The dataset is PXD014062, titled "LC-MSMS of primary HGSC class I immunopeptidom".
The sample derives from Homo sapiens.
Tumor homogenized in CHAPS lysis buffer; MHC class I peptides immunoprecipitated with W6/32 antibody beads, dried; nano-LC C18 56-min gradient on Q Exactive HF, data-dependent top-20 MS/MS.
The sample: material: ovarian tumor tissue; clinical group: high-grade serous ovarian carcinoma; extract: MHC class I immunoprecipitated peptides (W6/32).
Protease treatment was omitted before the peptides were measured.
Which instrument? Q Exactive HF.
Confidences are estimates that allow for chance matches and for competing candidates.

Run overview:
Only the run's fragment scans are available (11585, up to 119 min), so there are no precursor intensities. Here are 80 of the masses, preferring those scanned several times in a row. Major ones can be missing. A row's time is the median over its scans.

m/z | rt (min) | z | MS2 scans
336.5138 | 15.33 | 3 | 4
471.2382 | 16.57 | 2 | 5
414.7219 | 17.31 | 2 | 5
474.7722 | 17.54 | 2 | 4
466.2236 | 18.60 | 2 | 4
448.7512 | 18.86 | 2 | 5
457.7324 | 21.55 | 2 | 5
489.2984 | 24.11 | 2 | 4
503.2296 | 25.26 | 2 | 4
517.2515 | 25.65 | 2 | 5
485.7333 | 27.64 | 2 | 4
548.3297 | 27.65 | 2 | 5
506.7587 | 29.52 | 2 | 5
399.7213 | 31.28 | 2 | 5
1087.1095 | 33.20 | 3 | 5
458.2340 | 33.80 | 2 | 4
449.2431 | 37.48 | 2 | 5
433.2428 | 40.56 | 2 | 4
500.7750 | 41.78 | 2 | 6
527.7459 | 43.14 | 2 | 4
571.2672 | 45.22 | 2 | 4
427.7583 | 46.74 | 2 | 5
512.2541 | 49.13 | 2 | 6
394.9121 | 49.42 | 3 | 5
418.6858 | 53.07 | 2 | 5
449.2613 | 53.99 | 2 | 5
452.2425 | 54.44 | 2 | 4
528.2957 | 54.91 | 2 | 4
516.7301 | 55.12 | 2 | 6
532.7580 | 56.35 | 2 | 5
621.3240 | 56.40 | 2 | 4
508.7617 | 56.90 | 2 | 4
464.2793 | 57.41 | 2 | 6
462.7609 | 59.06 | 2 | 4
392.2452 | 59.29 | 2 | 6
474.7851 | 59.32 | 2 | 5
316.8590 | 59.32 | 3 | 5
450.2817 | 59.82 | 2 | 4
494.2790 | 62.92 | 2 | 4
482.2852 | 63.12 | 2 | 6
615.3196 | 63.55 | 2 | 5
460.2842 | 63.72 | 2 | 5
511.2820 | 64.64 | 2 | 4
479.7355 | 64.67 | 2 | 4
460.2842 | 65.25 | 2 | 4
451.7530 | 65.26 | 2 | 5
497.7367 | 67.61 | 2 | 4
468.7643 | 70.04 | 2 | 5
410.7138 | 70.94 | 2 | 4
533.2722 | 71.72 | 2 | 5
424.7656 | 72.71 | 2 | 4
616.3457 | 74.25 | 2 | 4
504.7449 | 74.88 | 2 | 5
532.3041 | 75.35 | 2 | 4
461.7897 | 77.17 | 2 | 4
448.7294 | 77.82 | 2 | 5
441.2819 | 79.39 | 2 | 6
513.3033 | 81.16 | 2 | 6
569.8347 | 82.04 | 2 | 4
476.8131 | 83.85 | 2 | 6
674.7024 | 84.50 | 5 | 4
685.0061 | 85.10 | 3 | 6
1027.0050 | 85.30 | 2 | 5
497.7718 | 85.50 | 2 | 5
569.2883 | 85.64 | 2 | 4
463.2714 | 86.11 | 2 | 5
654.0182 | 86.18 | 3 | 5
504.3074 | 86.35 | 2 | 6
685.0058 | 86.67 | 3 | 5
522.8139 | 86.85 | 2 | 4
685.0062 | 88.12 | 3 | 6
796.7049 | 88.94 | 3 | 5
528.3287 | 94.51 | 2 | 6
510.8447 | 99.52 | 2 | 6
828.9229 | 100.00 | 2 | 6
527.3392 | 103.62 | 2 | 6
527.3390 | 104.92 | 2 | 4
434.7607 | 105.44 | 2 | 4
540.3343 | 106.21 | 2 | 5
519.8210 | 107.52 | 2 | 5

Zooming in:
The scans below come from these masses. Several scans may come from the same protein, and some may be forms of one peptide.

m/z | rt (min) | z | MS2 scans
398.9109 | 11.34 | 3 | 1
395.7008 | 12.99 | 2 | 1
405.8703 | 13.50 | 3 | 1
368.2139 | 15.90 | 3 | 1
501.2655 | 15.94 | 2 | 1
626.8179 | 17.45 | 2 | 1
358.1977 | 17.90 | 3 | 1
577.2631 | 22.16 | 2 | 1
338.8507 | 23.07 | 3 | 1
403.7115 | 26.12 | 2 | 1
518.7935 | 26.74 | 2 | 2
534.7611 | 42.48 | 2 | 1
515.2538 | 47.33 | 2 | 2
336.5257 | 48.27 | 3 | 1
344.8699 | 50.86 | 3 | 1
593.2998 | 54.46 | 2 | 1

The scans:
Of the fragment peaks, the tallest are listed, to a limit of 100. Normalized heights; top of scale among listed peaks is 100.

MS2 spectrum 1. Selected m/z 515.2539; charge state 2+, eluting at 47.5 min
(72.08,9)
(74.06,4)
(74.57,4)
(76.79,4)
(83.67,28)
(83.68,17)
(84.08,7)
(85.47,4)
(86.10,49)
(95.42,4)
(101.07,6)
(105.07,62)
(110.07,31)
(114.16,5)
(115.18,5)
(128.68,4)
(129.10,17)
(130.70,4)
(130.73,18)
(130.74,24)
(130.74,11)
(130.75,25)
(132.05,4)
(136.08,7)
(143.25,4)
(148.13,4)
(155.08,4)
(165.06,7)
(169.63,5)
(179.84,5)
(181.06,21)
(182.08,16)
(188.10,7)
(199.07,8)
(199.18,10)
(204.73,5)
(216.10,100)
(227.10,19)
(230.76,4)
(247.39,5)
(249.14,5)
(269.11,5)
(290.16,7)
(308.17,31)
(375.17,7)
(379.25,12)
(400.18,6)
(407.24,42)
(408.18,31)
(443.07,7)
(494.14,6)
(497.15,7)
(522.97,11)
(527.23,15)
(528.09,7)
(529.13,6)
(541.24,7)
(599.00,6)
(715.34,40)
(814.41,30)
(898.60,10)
Peak annotations: y1 +Y at 182.08, y3 +PE at 408.18, y6 +GLH at 715.34, y7 +V at 814.41, b2 +SQ at 216.10, y4-H2O at 527.23, b2-NH3 at 199.07, a2 at 188.10, int. GLH at 308.17, int. VGLH at 407.24, V immonium at 72.08, L/I immonium at 86.10, Q immonium at 101.07, H immonium at 110.07, Y immonium at 136.08
First choice: SQVGLHPEY
ID confidence: 99%
Other candidates: none close
From: Exostosin-2 (EXT2, Q93063)

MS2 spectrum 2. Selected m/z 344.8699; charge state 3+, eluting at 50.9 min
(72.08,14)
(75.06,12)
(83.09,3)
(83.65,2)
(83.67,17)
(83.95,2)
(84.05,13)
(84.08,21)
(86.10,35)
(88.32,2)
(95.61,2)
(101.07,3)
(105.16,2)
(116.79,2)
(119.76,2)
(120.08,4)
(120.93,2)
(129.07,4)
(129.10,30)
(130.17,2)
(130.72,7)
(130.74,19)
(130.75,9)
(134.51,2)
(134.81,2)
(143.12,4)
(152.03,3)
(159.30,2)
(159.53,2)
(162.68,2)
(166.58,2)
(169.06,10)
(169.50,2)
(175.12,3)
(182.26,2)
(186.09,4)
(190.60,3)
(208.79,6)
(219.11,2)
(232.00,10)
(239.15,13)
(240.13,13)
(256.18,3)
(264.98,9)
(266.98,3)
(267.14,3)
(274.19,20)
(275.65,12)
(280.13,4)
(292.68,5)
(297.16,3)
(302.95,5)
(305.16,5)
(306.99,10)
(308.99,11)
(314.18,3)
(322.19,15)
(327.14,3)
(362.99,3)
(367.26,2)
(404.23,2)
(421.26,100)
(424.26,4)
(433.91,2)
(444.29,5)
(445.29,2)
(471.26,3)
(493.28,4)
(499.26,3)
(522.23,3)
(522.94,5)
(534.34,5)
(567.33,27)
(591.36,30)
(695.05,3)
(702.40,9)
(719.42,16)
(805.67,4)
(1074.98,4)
Peak annotations: y2 +RF at 322.19, y3 +V at 421.26, y4 +I at 534.34, y5 +G at 591.36, y6 +Q at 719.42, y7^2+ +K at 424.26, b2 +GQ at 186.09, b3 +K at 314.18, b5 +QG at 499.26, y2-NH3 at 305.16, y3-NH3 at 404.23, y6-NH3 at 702.40, b2-NH3 at 169.06, b3-NH3 at 297.16, a5 at 471.26, int. VR at 256.18, V immonium at 72.08, Q-NH3 immonium at 84.05, K-NH3 immonium at 84.08, L/I immonium at 86.10, Q immonium at 101.07, F immonium at 120.08
First choice: GQKQGIVRF
ID confidence: 99%
Other candidates: none close
From: CAP-Gly domain-containing linker protein 3 (CLIP3, Q96DZ5)

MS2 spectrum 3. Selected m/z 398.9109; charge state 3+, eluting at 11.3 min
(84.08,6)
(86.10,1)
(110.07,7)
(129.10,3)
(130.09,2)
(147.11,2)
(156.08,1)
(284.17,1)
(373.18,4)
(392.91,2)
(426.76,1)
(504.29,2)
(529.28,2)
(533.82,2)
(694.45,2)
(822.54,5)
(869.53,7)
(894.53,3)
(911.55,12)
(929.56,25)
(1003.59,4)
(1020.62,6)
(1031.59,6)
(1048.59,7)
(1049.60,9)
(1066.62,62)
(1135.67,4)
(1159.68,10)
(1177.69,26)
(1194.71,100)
Peak annotations: y1 +K at 147.11, y2 +H at 284.17, y6 at 822.54, b3 +RTD at 373.18, b4 +R at 529.28, b7 +LLR at 911.55, y1-H2O at 129.10, y1-NH3 at 130.09, y8-H2O at 1020.62, b7-NH3 at 894.53, b8-NH3 at 1031.59, p-H2O^3+ at 392.91, p at 1194.71, K-NH3 immonium at 84.08, L/I immonium at 86.10, H immonium at 110.07
First choice: RTDRLLRHK
ID confidence: 99%
Other candidates: none close
From: Zinc finger protein 740 (ZNF740, Q8NDX6)

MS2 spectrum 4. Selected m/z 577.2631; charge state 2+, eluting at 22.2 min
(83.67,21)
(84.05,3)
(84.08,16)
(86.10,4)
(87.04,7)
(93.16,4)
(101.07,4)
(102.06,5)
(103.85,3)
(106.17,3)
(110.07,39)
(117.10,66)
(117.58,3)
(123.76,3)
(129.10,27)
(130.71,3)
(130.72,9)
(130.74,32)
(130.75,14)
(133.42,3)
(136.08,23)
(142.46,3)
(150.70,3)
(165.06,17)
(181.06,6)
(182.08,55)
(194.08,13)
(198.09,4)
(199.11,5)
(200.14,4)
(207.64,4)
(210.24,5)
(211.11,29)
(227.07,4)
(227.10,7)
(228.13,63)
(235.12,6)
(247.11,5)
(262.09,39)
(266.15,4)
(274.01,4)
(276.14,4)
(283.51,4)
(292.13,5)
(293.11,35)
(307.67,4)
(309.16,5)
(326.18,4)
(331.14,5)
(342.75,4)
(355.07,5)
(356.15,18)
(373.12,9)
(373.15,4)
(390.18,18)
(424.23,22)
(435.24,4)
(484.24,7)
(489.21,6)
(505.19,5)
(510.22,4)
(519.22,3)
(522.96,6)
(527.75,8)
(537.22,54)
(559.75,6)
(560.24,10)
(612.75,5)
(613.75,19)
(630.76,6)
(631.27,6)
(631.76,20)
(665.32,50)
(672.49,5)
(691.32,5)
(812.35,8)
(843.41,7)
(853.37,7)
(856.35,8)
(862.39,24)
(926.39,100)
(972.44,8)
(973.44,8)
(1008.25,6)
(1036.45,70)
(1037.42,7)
Peak annotations: y1 +Y at 182.08, y4 +PEE at 537.22, y5 +K at 665.32, y6 +M[+15.9949] at 812.35, y7 +N at 926.39, b2 +VQ at 228.13, b4 +NM[+15.9949] at 489.21, b5^2+ +K at 309.16, b7 +PE at 843.41, b8 +E at 972.44, y2-H2O at 293.11, y7-CH4SO at 862.39, y8-H2O at 1036.45, y8-NH3 at 1037.42, y8-NH3^2+ at 519.22, b2-NH3 at 211.11, a2 at 200.14, int. PE-CO at 199.11, int. PE at 227.10, int. NM[+15.9949] at 262.09, int. M[+15.9949]K at 276.14, int. PEE at 356.15, int. NM[+15.9949]K at 390.18, int. KPEE at 484.24, E-H2O immonium at 84.05, K-NH3 immonium at 84.08, Q immonium at 101.07, E immonium at 102.06, Y immonium at 136.08
First choice: VQNM[+15.9949]KPEEY
ID confidence: 99%
Other candidates: none close
From: Interferon-induced helicase C domain-containing protein 1 (IFIH1, Q9BYX4)

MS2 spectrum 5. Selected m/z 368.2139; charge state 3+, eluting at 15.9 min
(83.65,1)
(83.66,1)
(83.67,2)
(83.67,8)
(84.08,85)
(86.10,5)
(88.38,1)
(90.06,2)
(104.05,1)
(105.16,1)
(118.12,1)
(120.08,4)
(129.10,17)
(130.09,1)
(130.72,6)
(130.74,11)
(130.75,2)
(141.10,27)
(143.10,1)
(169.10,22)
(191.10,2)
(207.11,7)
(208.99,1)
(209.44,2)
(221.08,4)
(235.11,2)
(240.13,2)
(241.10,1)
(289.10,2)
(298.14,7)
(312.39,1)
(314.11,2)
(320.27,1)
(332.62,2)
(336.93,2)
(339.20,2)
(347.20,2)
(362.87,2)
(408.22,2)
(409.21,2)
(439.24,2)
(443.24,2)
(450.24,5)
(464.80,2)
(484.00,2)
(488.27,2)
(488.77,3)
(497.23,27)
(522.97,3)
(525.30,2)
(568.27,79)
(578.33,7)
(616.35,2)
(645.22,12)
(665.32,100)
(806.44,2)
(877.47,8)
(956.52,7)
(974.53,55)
Peak annotations: y1 +A at 90.06, y2 +T at 191.10, y4 +KM at 450.24, y5 +K at 578.33, y6^2+ +V at 339.20, y7 +E at 806.44, y8 +A at 877.47, y8^2+ at 439.24, y9 +P at 974.53, b5 at 525.30, y9-H2O at 956.52, b4-H2O at 408.22, b4-NH3 at 409.21, K-NH3 immonium at 84.08, M immonium at 104.05
First choice: KPAEVKKMTA
ID confidence: 99%
Other candidates: none close
From: Microtubule-associated protein 4 (MAP4, P27816)

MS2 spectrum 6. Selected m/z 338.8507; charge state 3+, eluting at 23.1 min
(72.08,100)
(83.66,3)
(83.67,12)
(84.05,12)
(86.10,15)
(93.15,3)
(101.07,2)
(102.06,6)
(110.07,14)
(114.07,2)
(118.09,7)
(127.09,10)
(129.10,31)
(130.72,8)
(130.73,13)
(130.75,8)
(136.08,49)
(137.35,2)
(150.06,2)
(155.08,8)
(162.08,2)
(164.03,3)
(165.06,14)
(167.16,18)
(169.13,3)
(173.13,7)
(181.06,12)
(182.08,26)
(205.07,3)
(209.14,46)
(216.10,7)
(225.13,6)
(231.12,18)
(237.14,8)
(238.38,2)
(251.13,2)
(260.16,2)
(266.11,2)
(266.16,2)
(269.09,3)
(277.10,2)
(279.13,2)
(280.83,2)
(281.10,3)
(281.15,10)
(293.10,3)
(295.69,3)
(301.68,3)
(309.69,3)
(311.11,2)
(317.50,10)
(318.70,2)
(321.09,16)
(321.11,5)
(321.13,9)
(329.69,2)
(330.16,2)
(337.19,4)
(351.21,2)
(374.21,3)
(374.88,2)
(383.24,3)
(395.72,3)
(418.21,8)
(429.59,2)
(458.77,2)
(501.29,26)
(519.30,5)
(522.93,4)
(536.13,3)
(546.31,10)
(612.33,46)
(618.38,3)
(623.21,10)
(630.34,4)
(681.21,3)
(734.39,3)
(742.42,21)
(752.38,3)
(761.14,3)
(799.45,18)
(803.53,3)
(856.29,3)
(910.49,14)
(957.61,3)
Peak annotations: y1 +Y at 182.08, y2 +V at 281.15, y3 +H at 418.21, y4 +K at 546.31, y6 +PV at 742.42, y7 +G at 799.45, b2 +SQ at 216.10, b7 at 734.39, y8-NH3 at 910.49, V immonium at 72.08, Q-NH3 immonium at 84.05, Q immonium at 101.07, H immonium at 110.07, Y immonium at 136.08
First choice: SQGPVKHVY
ID confidence: 99%
Other candidates: none close
From: BTB/POZ domain-containing protein KCTD2 (KCTD2, Q14681)

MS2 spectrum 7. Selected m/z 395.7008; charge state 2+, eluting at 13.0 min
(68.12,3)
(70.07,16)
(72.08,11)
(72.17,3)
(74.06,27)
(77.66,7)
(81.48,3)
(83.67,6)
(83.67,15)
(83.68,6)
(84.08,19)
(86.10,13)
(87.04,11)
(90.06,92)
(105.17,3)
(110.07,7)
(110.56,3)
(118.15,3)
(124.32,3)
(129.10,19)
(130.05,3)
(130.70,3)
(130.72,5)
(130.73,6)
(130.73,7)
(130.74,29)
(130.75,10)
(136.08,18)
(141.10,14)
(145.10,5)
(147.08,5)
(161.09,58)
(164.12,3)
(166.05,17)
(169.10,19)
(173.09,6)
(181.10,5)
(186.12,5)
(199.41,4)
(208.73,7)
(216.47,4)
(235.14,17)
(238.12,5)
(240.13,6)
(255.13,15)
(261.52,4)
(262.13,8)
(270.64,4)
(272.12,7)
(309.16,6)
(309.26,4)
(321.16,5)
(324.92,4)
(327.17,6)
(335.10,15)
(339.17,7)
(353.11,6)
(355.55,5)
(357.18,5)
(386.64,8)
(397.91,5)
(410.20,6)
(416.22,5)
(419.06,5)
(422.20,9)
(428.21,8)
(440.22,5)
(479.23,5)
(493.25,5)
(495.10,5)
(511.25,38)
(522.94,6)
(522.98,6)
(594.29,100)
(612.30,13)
Peak annotations: y1 +A at 90.06, y2 +A at 161.09, b2 +AP at 169.10, b3 +A at 240.13, b4 +S at 327.17, b5 +T at 428.21, b4-H2O at 309.16, b5-H2O at 410.20, b6-H2O at 511.25, b7-H2O at 612.30, a2 at 141.10, int. PAST at 357.18, P immonium at 70.07, T immonium at 74.06
First choice: APASTTTAA
ID confidence: 99%
Other candidates: none close
From: Coronin-1B (CORO1B, Q9BR76)

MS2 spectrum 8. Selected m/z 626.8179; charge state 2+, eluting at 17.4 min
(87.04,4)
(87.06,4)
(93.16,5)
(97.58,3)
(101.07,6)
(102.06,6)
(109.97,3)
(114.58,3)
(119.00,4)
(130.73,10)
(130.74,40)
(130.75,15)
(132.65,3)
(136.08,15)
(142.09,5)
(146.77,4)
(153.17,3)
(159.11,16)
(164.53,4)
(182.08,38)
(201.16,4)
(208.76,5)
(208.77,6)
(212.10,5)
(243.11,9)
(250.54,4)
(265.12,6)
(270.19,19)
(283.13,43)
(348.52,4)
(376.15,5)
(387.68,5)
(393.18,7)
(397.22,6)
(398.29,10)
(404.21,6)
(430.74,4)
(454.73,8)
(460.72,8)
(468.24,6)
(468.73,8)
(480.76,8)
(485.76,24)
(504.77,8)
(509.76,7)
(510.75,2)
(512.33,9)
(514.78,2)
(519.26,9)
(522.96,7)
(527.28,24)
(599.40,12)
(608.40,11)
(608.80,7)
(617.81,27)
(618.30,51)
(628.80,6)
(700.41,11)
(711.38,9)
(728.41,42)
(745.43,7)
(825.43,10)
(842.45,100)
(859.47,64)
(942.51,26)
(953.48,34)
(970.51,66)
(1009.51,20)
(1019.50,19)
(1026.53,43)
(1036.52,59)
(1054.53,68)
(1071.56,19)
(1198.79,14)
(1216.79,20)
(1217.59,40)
Peak annotations: y1 +Y at 182.08, y2 +T at 283.13, b2 +RL at 270.19, b3 +K at 398.29, b4 +N at 512.33, b6 +SE at 728.41, b7 +N at 842.45, b8 +Q at 970.51, b8^2+ at 485.76, b9 +T at 1071.56, y2-H2O at 265.12, y3-H2O at 393.18, b6-NH3 at 711.38, b7-NH3 at 825.43, b8-NH3 at 953.48, b9-NH3 at 1054.53, b9-H2O^2+ at 527.28, a6 at 700.41, a8 at 942.51, p-H2O^2+ at 617.81, p-NH3^2+ at 618.30, int. NQ at 243.11, N immonium at 87.06, Q immonium at 101.07, E immonium at 102.06, Y immonium at 136.08
First choice: RLKNSENQTY
ID confidence: 99%
Other candidates: none close
From: DNA repair and recombination protein RAD54-like (RAD54L, Q92698)

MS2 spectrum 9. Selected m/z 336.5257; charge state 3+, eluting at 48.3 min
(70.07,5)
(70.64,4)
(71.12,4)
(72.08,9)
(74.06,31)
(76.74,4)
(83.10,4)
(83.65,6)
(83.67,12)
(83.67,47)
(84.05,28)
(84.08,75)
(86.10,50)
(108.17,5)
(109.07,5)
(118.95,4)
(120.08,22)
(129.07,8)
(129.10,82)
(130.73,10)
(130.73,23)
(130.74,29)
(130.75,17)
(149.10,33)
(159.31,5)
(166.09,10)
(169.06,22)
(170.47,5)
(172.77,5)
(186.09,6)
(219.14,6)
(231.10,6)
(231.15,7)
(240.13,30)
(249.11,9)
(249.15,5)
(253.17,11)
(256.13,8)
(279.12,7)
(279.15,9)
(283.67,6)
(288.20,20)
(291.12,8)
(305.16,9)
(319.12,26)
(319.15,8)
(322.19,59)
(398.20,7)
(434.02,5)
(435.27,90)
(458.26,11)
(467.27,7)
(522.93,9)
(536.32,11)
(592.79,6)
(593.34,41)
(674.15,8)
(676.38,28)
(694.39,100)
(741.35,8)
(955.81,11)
Peak annotations: y1 +F at 166.09, y2 +R at 322.19, y3 +L at 435.27, y4 +T at 536.32, y5 +G at 593.34, y6 +T at 694.39, b2 +GQ at 186.09, y2-NH3 at 305.16, y6-H2O at 676.38, y8-NH3^2+ at 467.27, b2-NH3 at 169.06, b4-NH3 at 398.20, T immonium at 74.06, Q-NH3 immonium at 84.05, K-NH3 immonium at 84.08, L/I immonium at 86.10, F immonium at 120.08
First choice: GQKTGTLRF
ID confidence: 99%
Other candidates: none close
From: CAP-Gly domain-containing linker protein 3 (CLIP3, Q96DZ5)

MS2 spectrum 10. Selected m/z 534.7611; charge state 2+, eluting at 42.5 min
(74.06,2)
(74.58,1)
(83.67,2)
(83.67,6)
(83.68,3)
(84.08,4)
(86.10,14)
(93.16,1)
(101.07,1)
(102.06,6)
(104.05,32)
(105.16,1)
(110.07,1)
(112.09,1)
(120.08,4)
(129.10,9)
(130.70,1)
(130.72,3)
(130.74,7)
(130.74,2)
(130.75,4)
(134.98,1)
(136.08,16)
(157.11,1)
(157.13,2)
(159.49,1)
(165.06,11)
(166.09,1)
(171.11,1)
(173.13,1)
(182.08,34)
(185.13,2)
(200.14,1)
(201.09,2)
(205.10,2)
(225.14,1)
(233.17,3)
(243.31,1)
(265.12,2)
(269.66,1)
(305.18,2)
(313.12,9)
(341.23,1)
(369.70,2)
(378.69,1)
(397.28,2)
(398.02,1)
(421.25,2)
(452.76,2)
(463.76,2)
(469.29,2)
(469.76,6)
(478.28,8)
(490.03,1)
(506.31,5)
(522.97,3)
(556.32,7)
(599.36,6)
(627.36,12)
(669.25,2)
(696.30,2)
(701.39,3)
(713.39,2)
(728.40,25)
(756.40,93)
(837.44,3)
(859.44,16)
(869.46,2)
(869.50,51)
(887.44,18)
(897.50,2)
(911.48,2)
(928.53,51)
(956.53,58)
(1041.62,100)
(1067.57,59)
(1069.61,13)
Peak annotations: y1 +Y at 182.08, y2 +M at 313.12, b3 +RLA at 341.23, b4 +Q at 469.29, b5 +S at 556.32, b6 +A at 627.36, b7 +E at 756.40, b8 +M at 887.44, b5-H2O^2+ at 269.66, b6-H2O^2+ at 305.18, b7-H2O^2+ at 369.70, a6 at 599.36, a7 at 728.40, a8 at 859.44, L/I immonium at 86.10, Q immonium at 101.07, E immonium at 102.06, M immonium at 104.05, R-NH3 immonium at 112.09, Y immonium at 136.08
First choice: RLAQSAEMY
ID confidence: 99%
Other candidates: none close
From: Neural proliferation differentiation and control protein 1 (NPDC1, Q9NQX5)

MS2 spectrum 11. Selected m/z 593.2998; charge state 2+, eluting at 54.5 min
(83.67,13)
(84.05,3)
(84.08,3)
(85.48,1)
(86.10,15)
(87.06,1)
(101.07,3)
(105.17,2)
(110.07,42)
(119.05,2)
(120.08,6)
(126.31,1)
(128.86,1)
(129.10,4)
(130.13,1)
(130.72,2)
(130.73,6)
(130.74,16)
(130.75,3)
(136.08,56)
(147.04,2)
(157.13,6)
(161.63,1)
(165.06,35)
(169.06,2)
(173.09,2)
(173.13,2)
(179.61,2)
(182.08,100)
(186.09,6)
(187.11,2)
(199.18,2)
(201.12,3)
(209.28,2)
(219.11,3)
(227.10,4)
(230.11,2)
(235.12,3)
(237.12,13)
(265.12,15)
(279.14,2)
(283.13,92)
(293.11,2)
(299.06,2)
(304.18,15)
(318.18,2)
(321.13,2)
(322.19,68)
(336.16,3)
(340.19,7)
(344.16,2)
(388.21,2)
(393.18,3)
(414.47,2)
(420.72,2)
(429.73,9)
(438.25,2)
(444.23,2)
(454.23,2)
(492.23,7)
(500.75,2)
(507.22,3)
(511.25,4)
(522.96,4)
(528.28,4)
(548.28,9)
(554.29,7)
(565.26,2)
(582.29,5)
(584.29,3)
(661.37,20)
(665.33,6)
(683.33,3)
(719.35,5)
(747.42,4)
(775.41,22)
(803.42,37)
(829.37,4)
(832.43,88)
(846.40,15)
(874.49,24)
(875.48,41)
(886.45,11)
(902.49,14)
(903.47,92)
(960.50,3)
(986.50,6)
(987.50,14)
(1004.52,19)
Peak annotations: y1 +Y at 182.08, y2 +T at 283.13, b3 +AIH at 322.19, b5 +PE at 548.28, b6 +L at 661.37, b7 +N at 775.41, b7^2+ at 388.21, b8 +G at 832.43, b9 +A at 903.47, b10 +T at 1004.52, y2-H2O at 265.12, y3-H2O at 336.16, y4-H2O at 393.18, y5-H2O at 507.22, y8-H2O at 846.40, y9-H2O^2+ at 492.23, b3-H2O at 304.18, b9-NH3 at 886.45, b10-H2O at 986.50, a2 at 157.13, a7 at 747.42, p-H2O^2+ at 584.29, int. AT at 173.09, int. PE at 227.10, int. GAT at 230.11, int. HP at 235.12, int. PEL at 340.19, int. NGAT at 344.16, int. PELN at 454.23, int. PELNG at 511.25, int. PELNGA at 582.29, E-H2O immonium at 84.05, L/I immonium at 86.10, N immonium at 87.06, H immonium at 110.07, Y immonium at 136.08
First choice: AIHPELNGATY
ID confidence: 99%
Other candidates: none close
From: C-terminal-binding protein 2 (CTBP2, P56545)

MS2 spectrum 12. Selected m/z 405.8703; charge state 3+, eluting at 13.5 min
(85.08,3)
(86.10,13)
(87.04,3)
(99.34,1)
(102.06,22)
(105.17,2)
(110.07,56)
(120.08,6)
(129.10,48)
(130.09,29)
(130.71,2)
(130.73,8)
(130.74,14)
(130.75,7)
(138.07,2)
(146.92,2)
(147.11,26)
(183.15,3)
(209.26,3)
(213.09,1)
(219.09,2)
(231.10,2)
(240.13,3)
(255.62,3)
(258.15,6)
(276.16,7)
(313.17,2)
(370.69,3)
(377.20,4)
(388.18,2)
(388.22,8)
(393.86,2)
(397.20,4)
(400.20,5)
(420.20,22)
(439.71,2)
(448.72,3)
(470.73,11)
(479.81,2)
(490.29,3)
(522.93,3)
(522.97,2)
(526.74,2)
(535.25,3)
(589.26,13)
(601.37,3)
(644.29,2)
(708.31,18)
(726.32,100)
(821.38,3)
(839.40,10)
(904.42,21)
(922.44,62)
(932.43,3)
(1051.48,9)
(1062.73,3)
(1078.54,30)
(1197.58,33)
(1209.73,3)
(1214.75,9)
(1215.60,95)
Peak annotations: y1 +K at 147.11, y2 +E at 276.16, y3 +T at 377.20, y4 +L at 490.29, y7 +DTD at 821.38, y9 +TR at 1078.54, b4^2+ at 255.62, b6 +TD at 726.32, b7 +L at 839.40, b7^2+ at 420.20, b8^2+ +T at 470.73, b9^2+ +E at 535.25, y1-H2O at 129.10, y1-NH3 at 130.09, y2-H2O at 258.15, b6-H2O at 708.31, b8-H2O at 922.44, b9-H2O at 1051.48, p at 1215.60, int. TE-H2O at 213.09, int. TE at 231.10, L/I immonium at 86.10, E immonium at 102.06, H immonium at 110.07
First choice: HTRDTDLTEK
ID confidence: 99%
Other candidates: none close
From: GPI-specific phospholipase A2-like PGAP3 (PGAP3, Q96FM1)

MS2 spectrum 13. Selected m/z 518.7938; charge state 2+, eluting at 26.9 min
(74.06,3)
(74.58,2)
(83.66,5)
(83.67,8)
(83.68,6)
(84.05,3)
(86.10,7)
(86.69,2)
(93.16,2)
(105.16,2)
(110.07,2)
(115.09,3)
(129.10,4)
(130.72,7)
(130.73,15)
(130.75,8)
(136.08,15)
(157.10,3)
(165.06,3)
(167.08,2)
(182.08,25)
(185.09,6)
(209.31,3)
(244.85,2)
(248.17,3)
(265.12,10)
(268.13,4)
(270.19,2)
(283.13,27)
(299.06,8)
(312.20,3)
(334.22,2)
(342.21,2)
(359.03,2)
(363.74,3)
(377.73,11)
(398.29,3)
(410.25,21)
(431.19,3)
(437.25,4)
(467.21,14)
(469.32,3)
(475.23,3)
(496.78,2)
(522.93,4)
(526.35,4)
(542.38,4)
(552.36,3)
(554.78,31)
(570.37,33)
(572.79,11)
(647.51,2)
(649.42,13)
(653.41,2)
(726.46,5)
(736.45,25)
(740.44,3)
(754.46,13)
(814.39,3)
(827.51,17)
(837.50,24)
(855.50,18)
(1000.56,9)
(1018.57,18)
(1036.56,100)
Peak annotations: y1 +Y at 182.08, y2 +T at 283.13, y4 +PS at 467.21, b2 +RL at 270.19, b3 +K at 398.29, b4 +A at 469.32, b5 +T at 570.37, b6^2+ +P at 334.22, b7 +S at 754.46, b7^2+ at 377.73, b8 +T at 855.50, y2-H2O at 265.12, b5-H2O at 552.36, b6-H2O at 649.42, b7-H2O at 736.45, b8-H2O at 837.50, a5 at 542.38, a7 at 726.46, a8 at 827.51, int. PS-CO at 157.10, int. PS-H2O at 167.08, int. PS at 185.09, T immonium at 74.06, L/I immonium at 86.10, Y immonium at 136.08
First choice: RLKATPSTY
ID confidence: 99%
Other candidates: none close
From: Protein PRRC2A (PRRC2A, P48634)

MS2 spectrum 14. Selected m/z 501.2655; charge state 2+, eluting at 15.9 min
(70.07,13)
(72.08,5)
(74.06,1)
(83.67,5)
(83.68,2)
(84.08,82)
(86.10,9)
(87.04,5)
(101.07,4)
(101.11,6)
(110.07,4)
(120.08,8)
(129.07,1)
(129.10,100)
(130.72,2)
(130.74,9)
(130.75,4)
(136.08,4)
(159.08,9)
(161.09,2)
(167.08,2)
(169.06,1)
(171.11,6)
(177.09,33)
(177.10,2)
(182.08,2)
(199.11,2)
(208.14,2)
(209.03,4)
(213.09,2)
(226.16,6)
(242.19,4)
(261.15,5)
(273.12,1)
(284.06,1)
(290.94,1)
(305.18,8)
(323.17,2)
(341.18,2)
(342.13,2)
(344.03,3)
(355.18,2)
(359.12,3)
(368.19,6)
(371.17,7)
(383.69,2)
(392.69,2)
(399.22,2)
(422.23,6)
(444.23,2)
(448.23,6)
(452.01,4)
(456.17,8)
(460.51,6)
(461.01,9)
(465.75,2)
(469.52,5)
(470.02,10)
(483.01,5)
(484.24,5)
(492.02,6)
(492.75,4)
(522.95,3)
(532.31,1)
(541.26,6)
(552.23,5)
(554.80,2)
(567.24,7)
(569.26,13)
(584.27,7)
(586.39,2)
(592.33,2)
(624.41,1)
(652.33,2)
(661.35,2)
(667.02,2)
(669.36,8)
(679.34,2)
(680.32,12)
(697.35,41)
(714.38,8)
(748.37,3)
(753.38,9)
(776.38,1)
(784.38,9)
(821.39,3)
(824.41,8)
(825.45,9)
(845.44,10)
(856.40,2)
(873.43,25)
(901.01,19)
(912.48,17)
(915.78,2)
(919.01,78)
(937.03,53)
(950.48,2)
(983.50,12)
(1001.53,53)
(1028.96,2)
Peak annotations: y2 +SA at 177.09, y3 +K at 305.18, y5 +NL at 532.31, y6 +E at 661.35, y7 +D at 776.38, y8 +P at 873.43, b2 +KP at 226.16, b3 +D at 341.18, b5 +EN at 584.27, b6 +L at 697.35, b7 +K at 825.45, b8 +S at 912.48, y2-H2O at 159.08, y8-NH3 at 856.40, b2-H2O at 208.14, b3-H2O at 323.17, b5-NH3 at 567.24, b6-H2O at 679.34, b6-NH3 at 680.32, b8-NH3^2+ at 448.23, a1 at 101.11, a6 at 669.36, p-NH3^2+ at 492.75, p at 1001.53, int. PDE at 342.13, int. DEN at 359.12, int. PDEN at 456.17, int. PDENL at 569.26, P immonium at 70.07, K-NH3 immonium at 84.08, L/I immonium at 86.10
First choice: KPDENLKSA
ID confidence: 99%
Other candidates: none close
From: Myosin light chain kinase, smooth muscle (MYLK, Q15746)

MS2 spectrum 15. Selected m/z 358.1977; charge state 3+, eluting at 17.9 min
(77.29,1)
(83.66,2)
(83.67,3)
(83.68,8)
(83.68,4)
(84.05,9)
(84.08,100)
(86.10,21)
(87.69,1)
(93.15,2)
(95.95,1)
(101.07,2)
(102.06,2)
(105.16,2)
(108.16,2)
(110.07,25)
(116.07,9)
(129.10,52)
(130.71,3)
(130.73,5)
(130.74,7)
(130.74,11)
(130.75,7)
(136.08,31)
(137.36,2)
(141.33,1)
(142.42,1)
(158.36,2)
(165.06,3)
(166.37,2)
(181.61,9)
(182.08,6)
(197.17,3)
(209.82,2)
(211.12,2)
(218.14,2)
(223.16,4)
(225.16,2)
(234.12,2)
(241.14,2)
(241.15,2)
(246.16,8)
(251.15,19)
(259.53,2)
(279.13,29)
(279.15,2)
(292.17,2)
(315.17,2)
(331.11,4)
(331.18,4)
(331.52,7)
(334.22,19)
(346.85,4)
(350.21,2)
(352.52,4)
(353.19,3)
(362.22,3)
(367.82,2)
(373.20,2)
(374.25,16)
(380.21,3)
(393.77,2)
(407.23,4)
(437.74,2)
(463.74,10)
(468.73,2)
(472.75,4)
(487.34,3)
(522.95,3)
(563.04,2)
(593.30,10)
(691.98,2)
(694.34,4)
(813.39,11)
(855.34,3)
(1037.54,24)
Peak annotations: y1 +Y at 182.08, y2 +P at 279.13, y3 +K at 407.23, y5 +GE at 593.30, y6 +T at 694.34, y8^2+ +IH at 472.75, y7-H2O at 813.39, y8-H2O^2+ at 463.74, b2-NH3 at 225.16, b3-NH3 at 362.22, b3-NH3^2+ at 181.61, b8-NH3^2+ at 437.74, p-NH3^3+ at 352.52, int. GEK at 315.17, E-H2O immonium at 84.05, K-NH3 immonium at 84.08, L/I immonium at 86.10, E immonium at 102.06, H immonium at 110.07, Y immonium at 136.08
First choice: KIHTGEKPY
ID confidence: 50%
Other candidates: KLHTGEKPY - 50%
From: Zinc finger protein 436 (ZNF436, Q9C0F3) (or a close relative)

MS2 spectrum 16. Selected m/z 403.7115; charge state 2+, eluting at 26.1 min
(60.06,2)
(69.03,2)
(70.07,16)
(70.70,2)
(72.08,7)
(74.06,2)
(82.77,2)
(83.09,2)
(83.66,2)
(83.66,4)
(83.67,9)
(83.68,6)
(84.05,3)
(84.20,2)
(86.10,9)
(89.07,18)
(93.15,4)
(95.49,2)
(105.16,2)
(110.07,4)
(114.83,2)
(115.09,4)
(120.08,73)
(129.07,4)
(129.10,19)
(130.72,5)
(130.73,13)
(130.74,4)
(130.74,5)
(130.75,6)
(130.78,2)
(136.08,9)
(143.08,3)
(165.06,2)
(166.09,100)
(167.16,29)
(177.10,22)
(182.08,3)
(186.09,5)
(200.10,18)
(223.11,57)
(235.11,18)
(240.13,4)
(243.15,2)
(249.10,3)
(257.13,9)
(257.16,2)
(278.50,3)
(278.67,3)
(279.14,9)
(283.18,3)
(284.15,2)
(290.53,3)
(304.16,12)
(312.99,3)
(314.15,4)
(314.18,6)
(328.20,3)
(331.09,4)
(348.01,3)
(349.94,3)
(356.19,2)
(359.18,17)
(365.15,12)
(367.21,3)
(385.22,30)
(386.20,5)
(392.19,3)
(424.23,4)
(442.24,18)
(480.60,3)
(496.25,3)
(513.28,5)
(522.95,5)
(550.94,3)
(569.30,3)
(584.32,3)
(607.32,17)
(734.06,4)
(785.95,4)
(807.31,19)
Peak annotations: y1 +F at 166.09, y2 +G at 223.11, y7 at 607.32, y7^2+ at 304.16, b2 +AQ at 200.10, b3 +K at 328.20, b4 +G at 385.22, b5 +G at 442.24, b6 +A at 513.28, b7 +A at 584.32, b4-H2O at 367.21, b5-H2O at 424.23, b6-NH3 at 496.25, b7-NH3^2+ at 284.15, int. AA-CO at 115.09, int. GA at 129.07, int. AA at 143.08, int. GGA at 186.09, int. KGG at 243.15, int. GGAA at 257.13, int. QK at 257.16, int. QKG at 314.18, Q-NH3 immonium at 84.05, F immonium at 120.08
First choice: AQKGGAAGF
ID confidence: 99%
Other candidates: none close
From: Intermembrane lipid transfer protein VPS13A (VPS13A, Q96RL7)

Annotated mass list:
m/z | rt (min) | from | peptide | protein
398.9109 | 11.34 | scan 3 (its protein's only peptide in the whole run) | RTDRLLRHK | ZNF740 (rests on one peptide)
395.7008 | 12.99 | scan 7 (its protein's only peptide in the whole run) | APASTTTAA | CORO1B (rests on one peptide)
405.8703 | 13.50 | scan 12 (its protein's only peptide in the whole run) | HTRDTDLTEK | PGAP3 (rests on one peptide)
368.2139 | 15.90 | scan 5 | KPAEVKKMTA | MAP4
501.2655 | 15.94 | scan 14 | KPDENLKSA | MYLK
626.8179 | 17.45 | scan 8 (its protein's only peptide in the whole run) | RLKNSENQTY | RAD54L (rests on one peptide)
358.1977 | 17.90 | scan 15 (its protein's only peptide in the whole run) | KIHTGEKPY (I or L uncertain) | ZNF436 (or a close relative) (rests on one peptide)
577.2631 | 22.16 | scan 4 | VQNM[+15.9949]KPEEY | IFIH1
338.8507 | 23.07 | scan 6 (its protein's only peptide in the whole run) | SQGPVKHVY | KCTD2 (rests on one peptide)
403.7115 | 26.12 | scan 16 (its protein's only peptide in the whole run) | AQKGGAAGF | VPS13A (rests on one peptide)
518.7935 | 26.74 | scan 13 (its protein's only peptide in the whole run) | RLKATPSTY | PRRC2A (rests on one peptide)
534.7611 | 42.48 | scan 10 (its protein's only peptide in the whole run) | RLAQSAEMY | NPDC1 (rests on one peptide)
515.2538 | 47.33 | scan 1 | SQVGLHPEY | EXT2
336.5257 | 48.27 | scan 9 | GQKTGTLRF | CLIP3
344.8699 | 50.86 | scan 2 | GQKQGIVRF | CLIP3
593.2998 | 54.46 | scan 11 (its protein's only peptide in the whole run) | AIHPELNGATY | CTBP2 (rests on one peptide)

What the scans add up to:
- Scans 2 and 9: 2 peptides of CAP-Gly domain-containing linker protein 3 (CLIP3, Q96DZ5). These scans cover residues 304-312 and 426-434 of its 547 residues.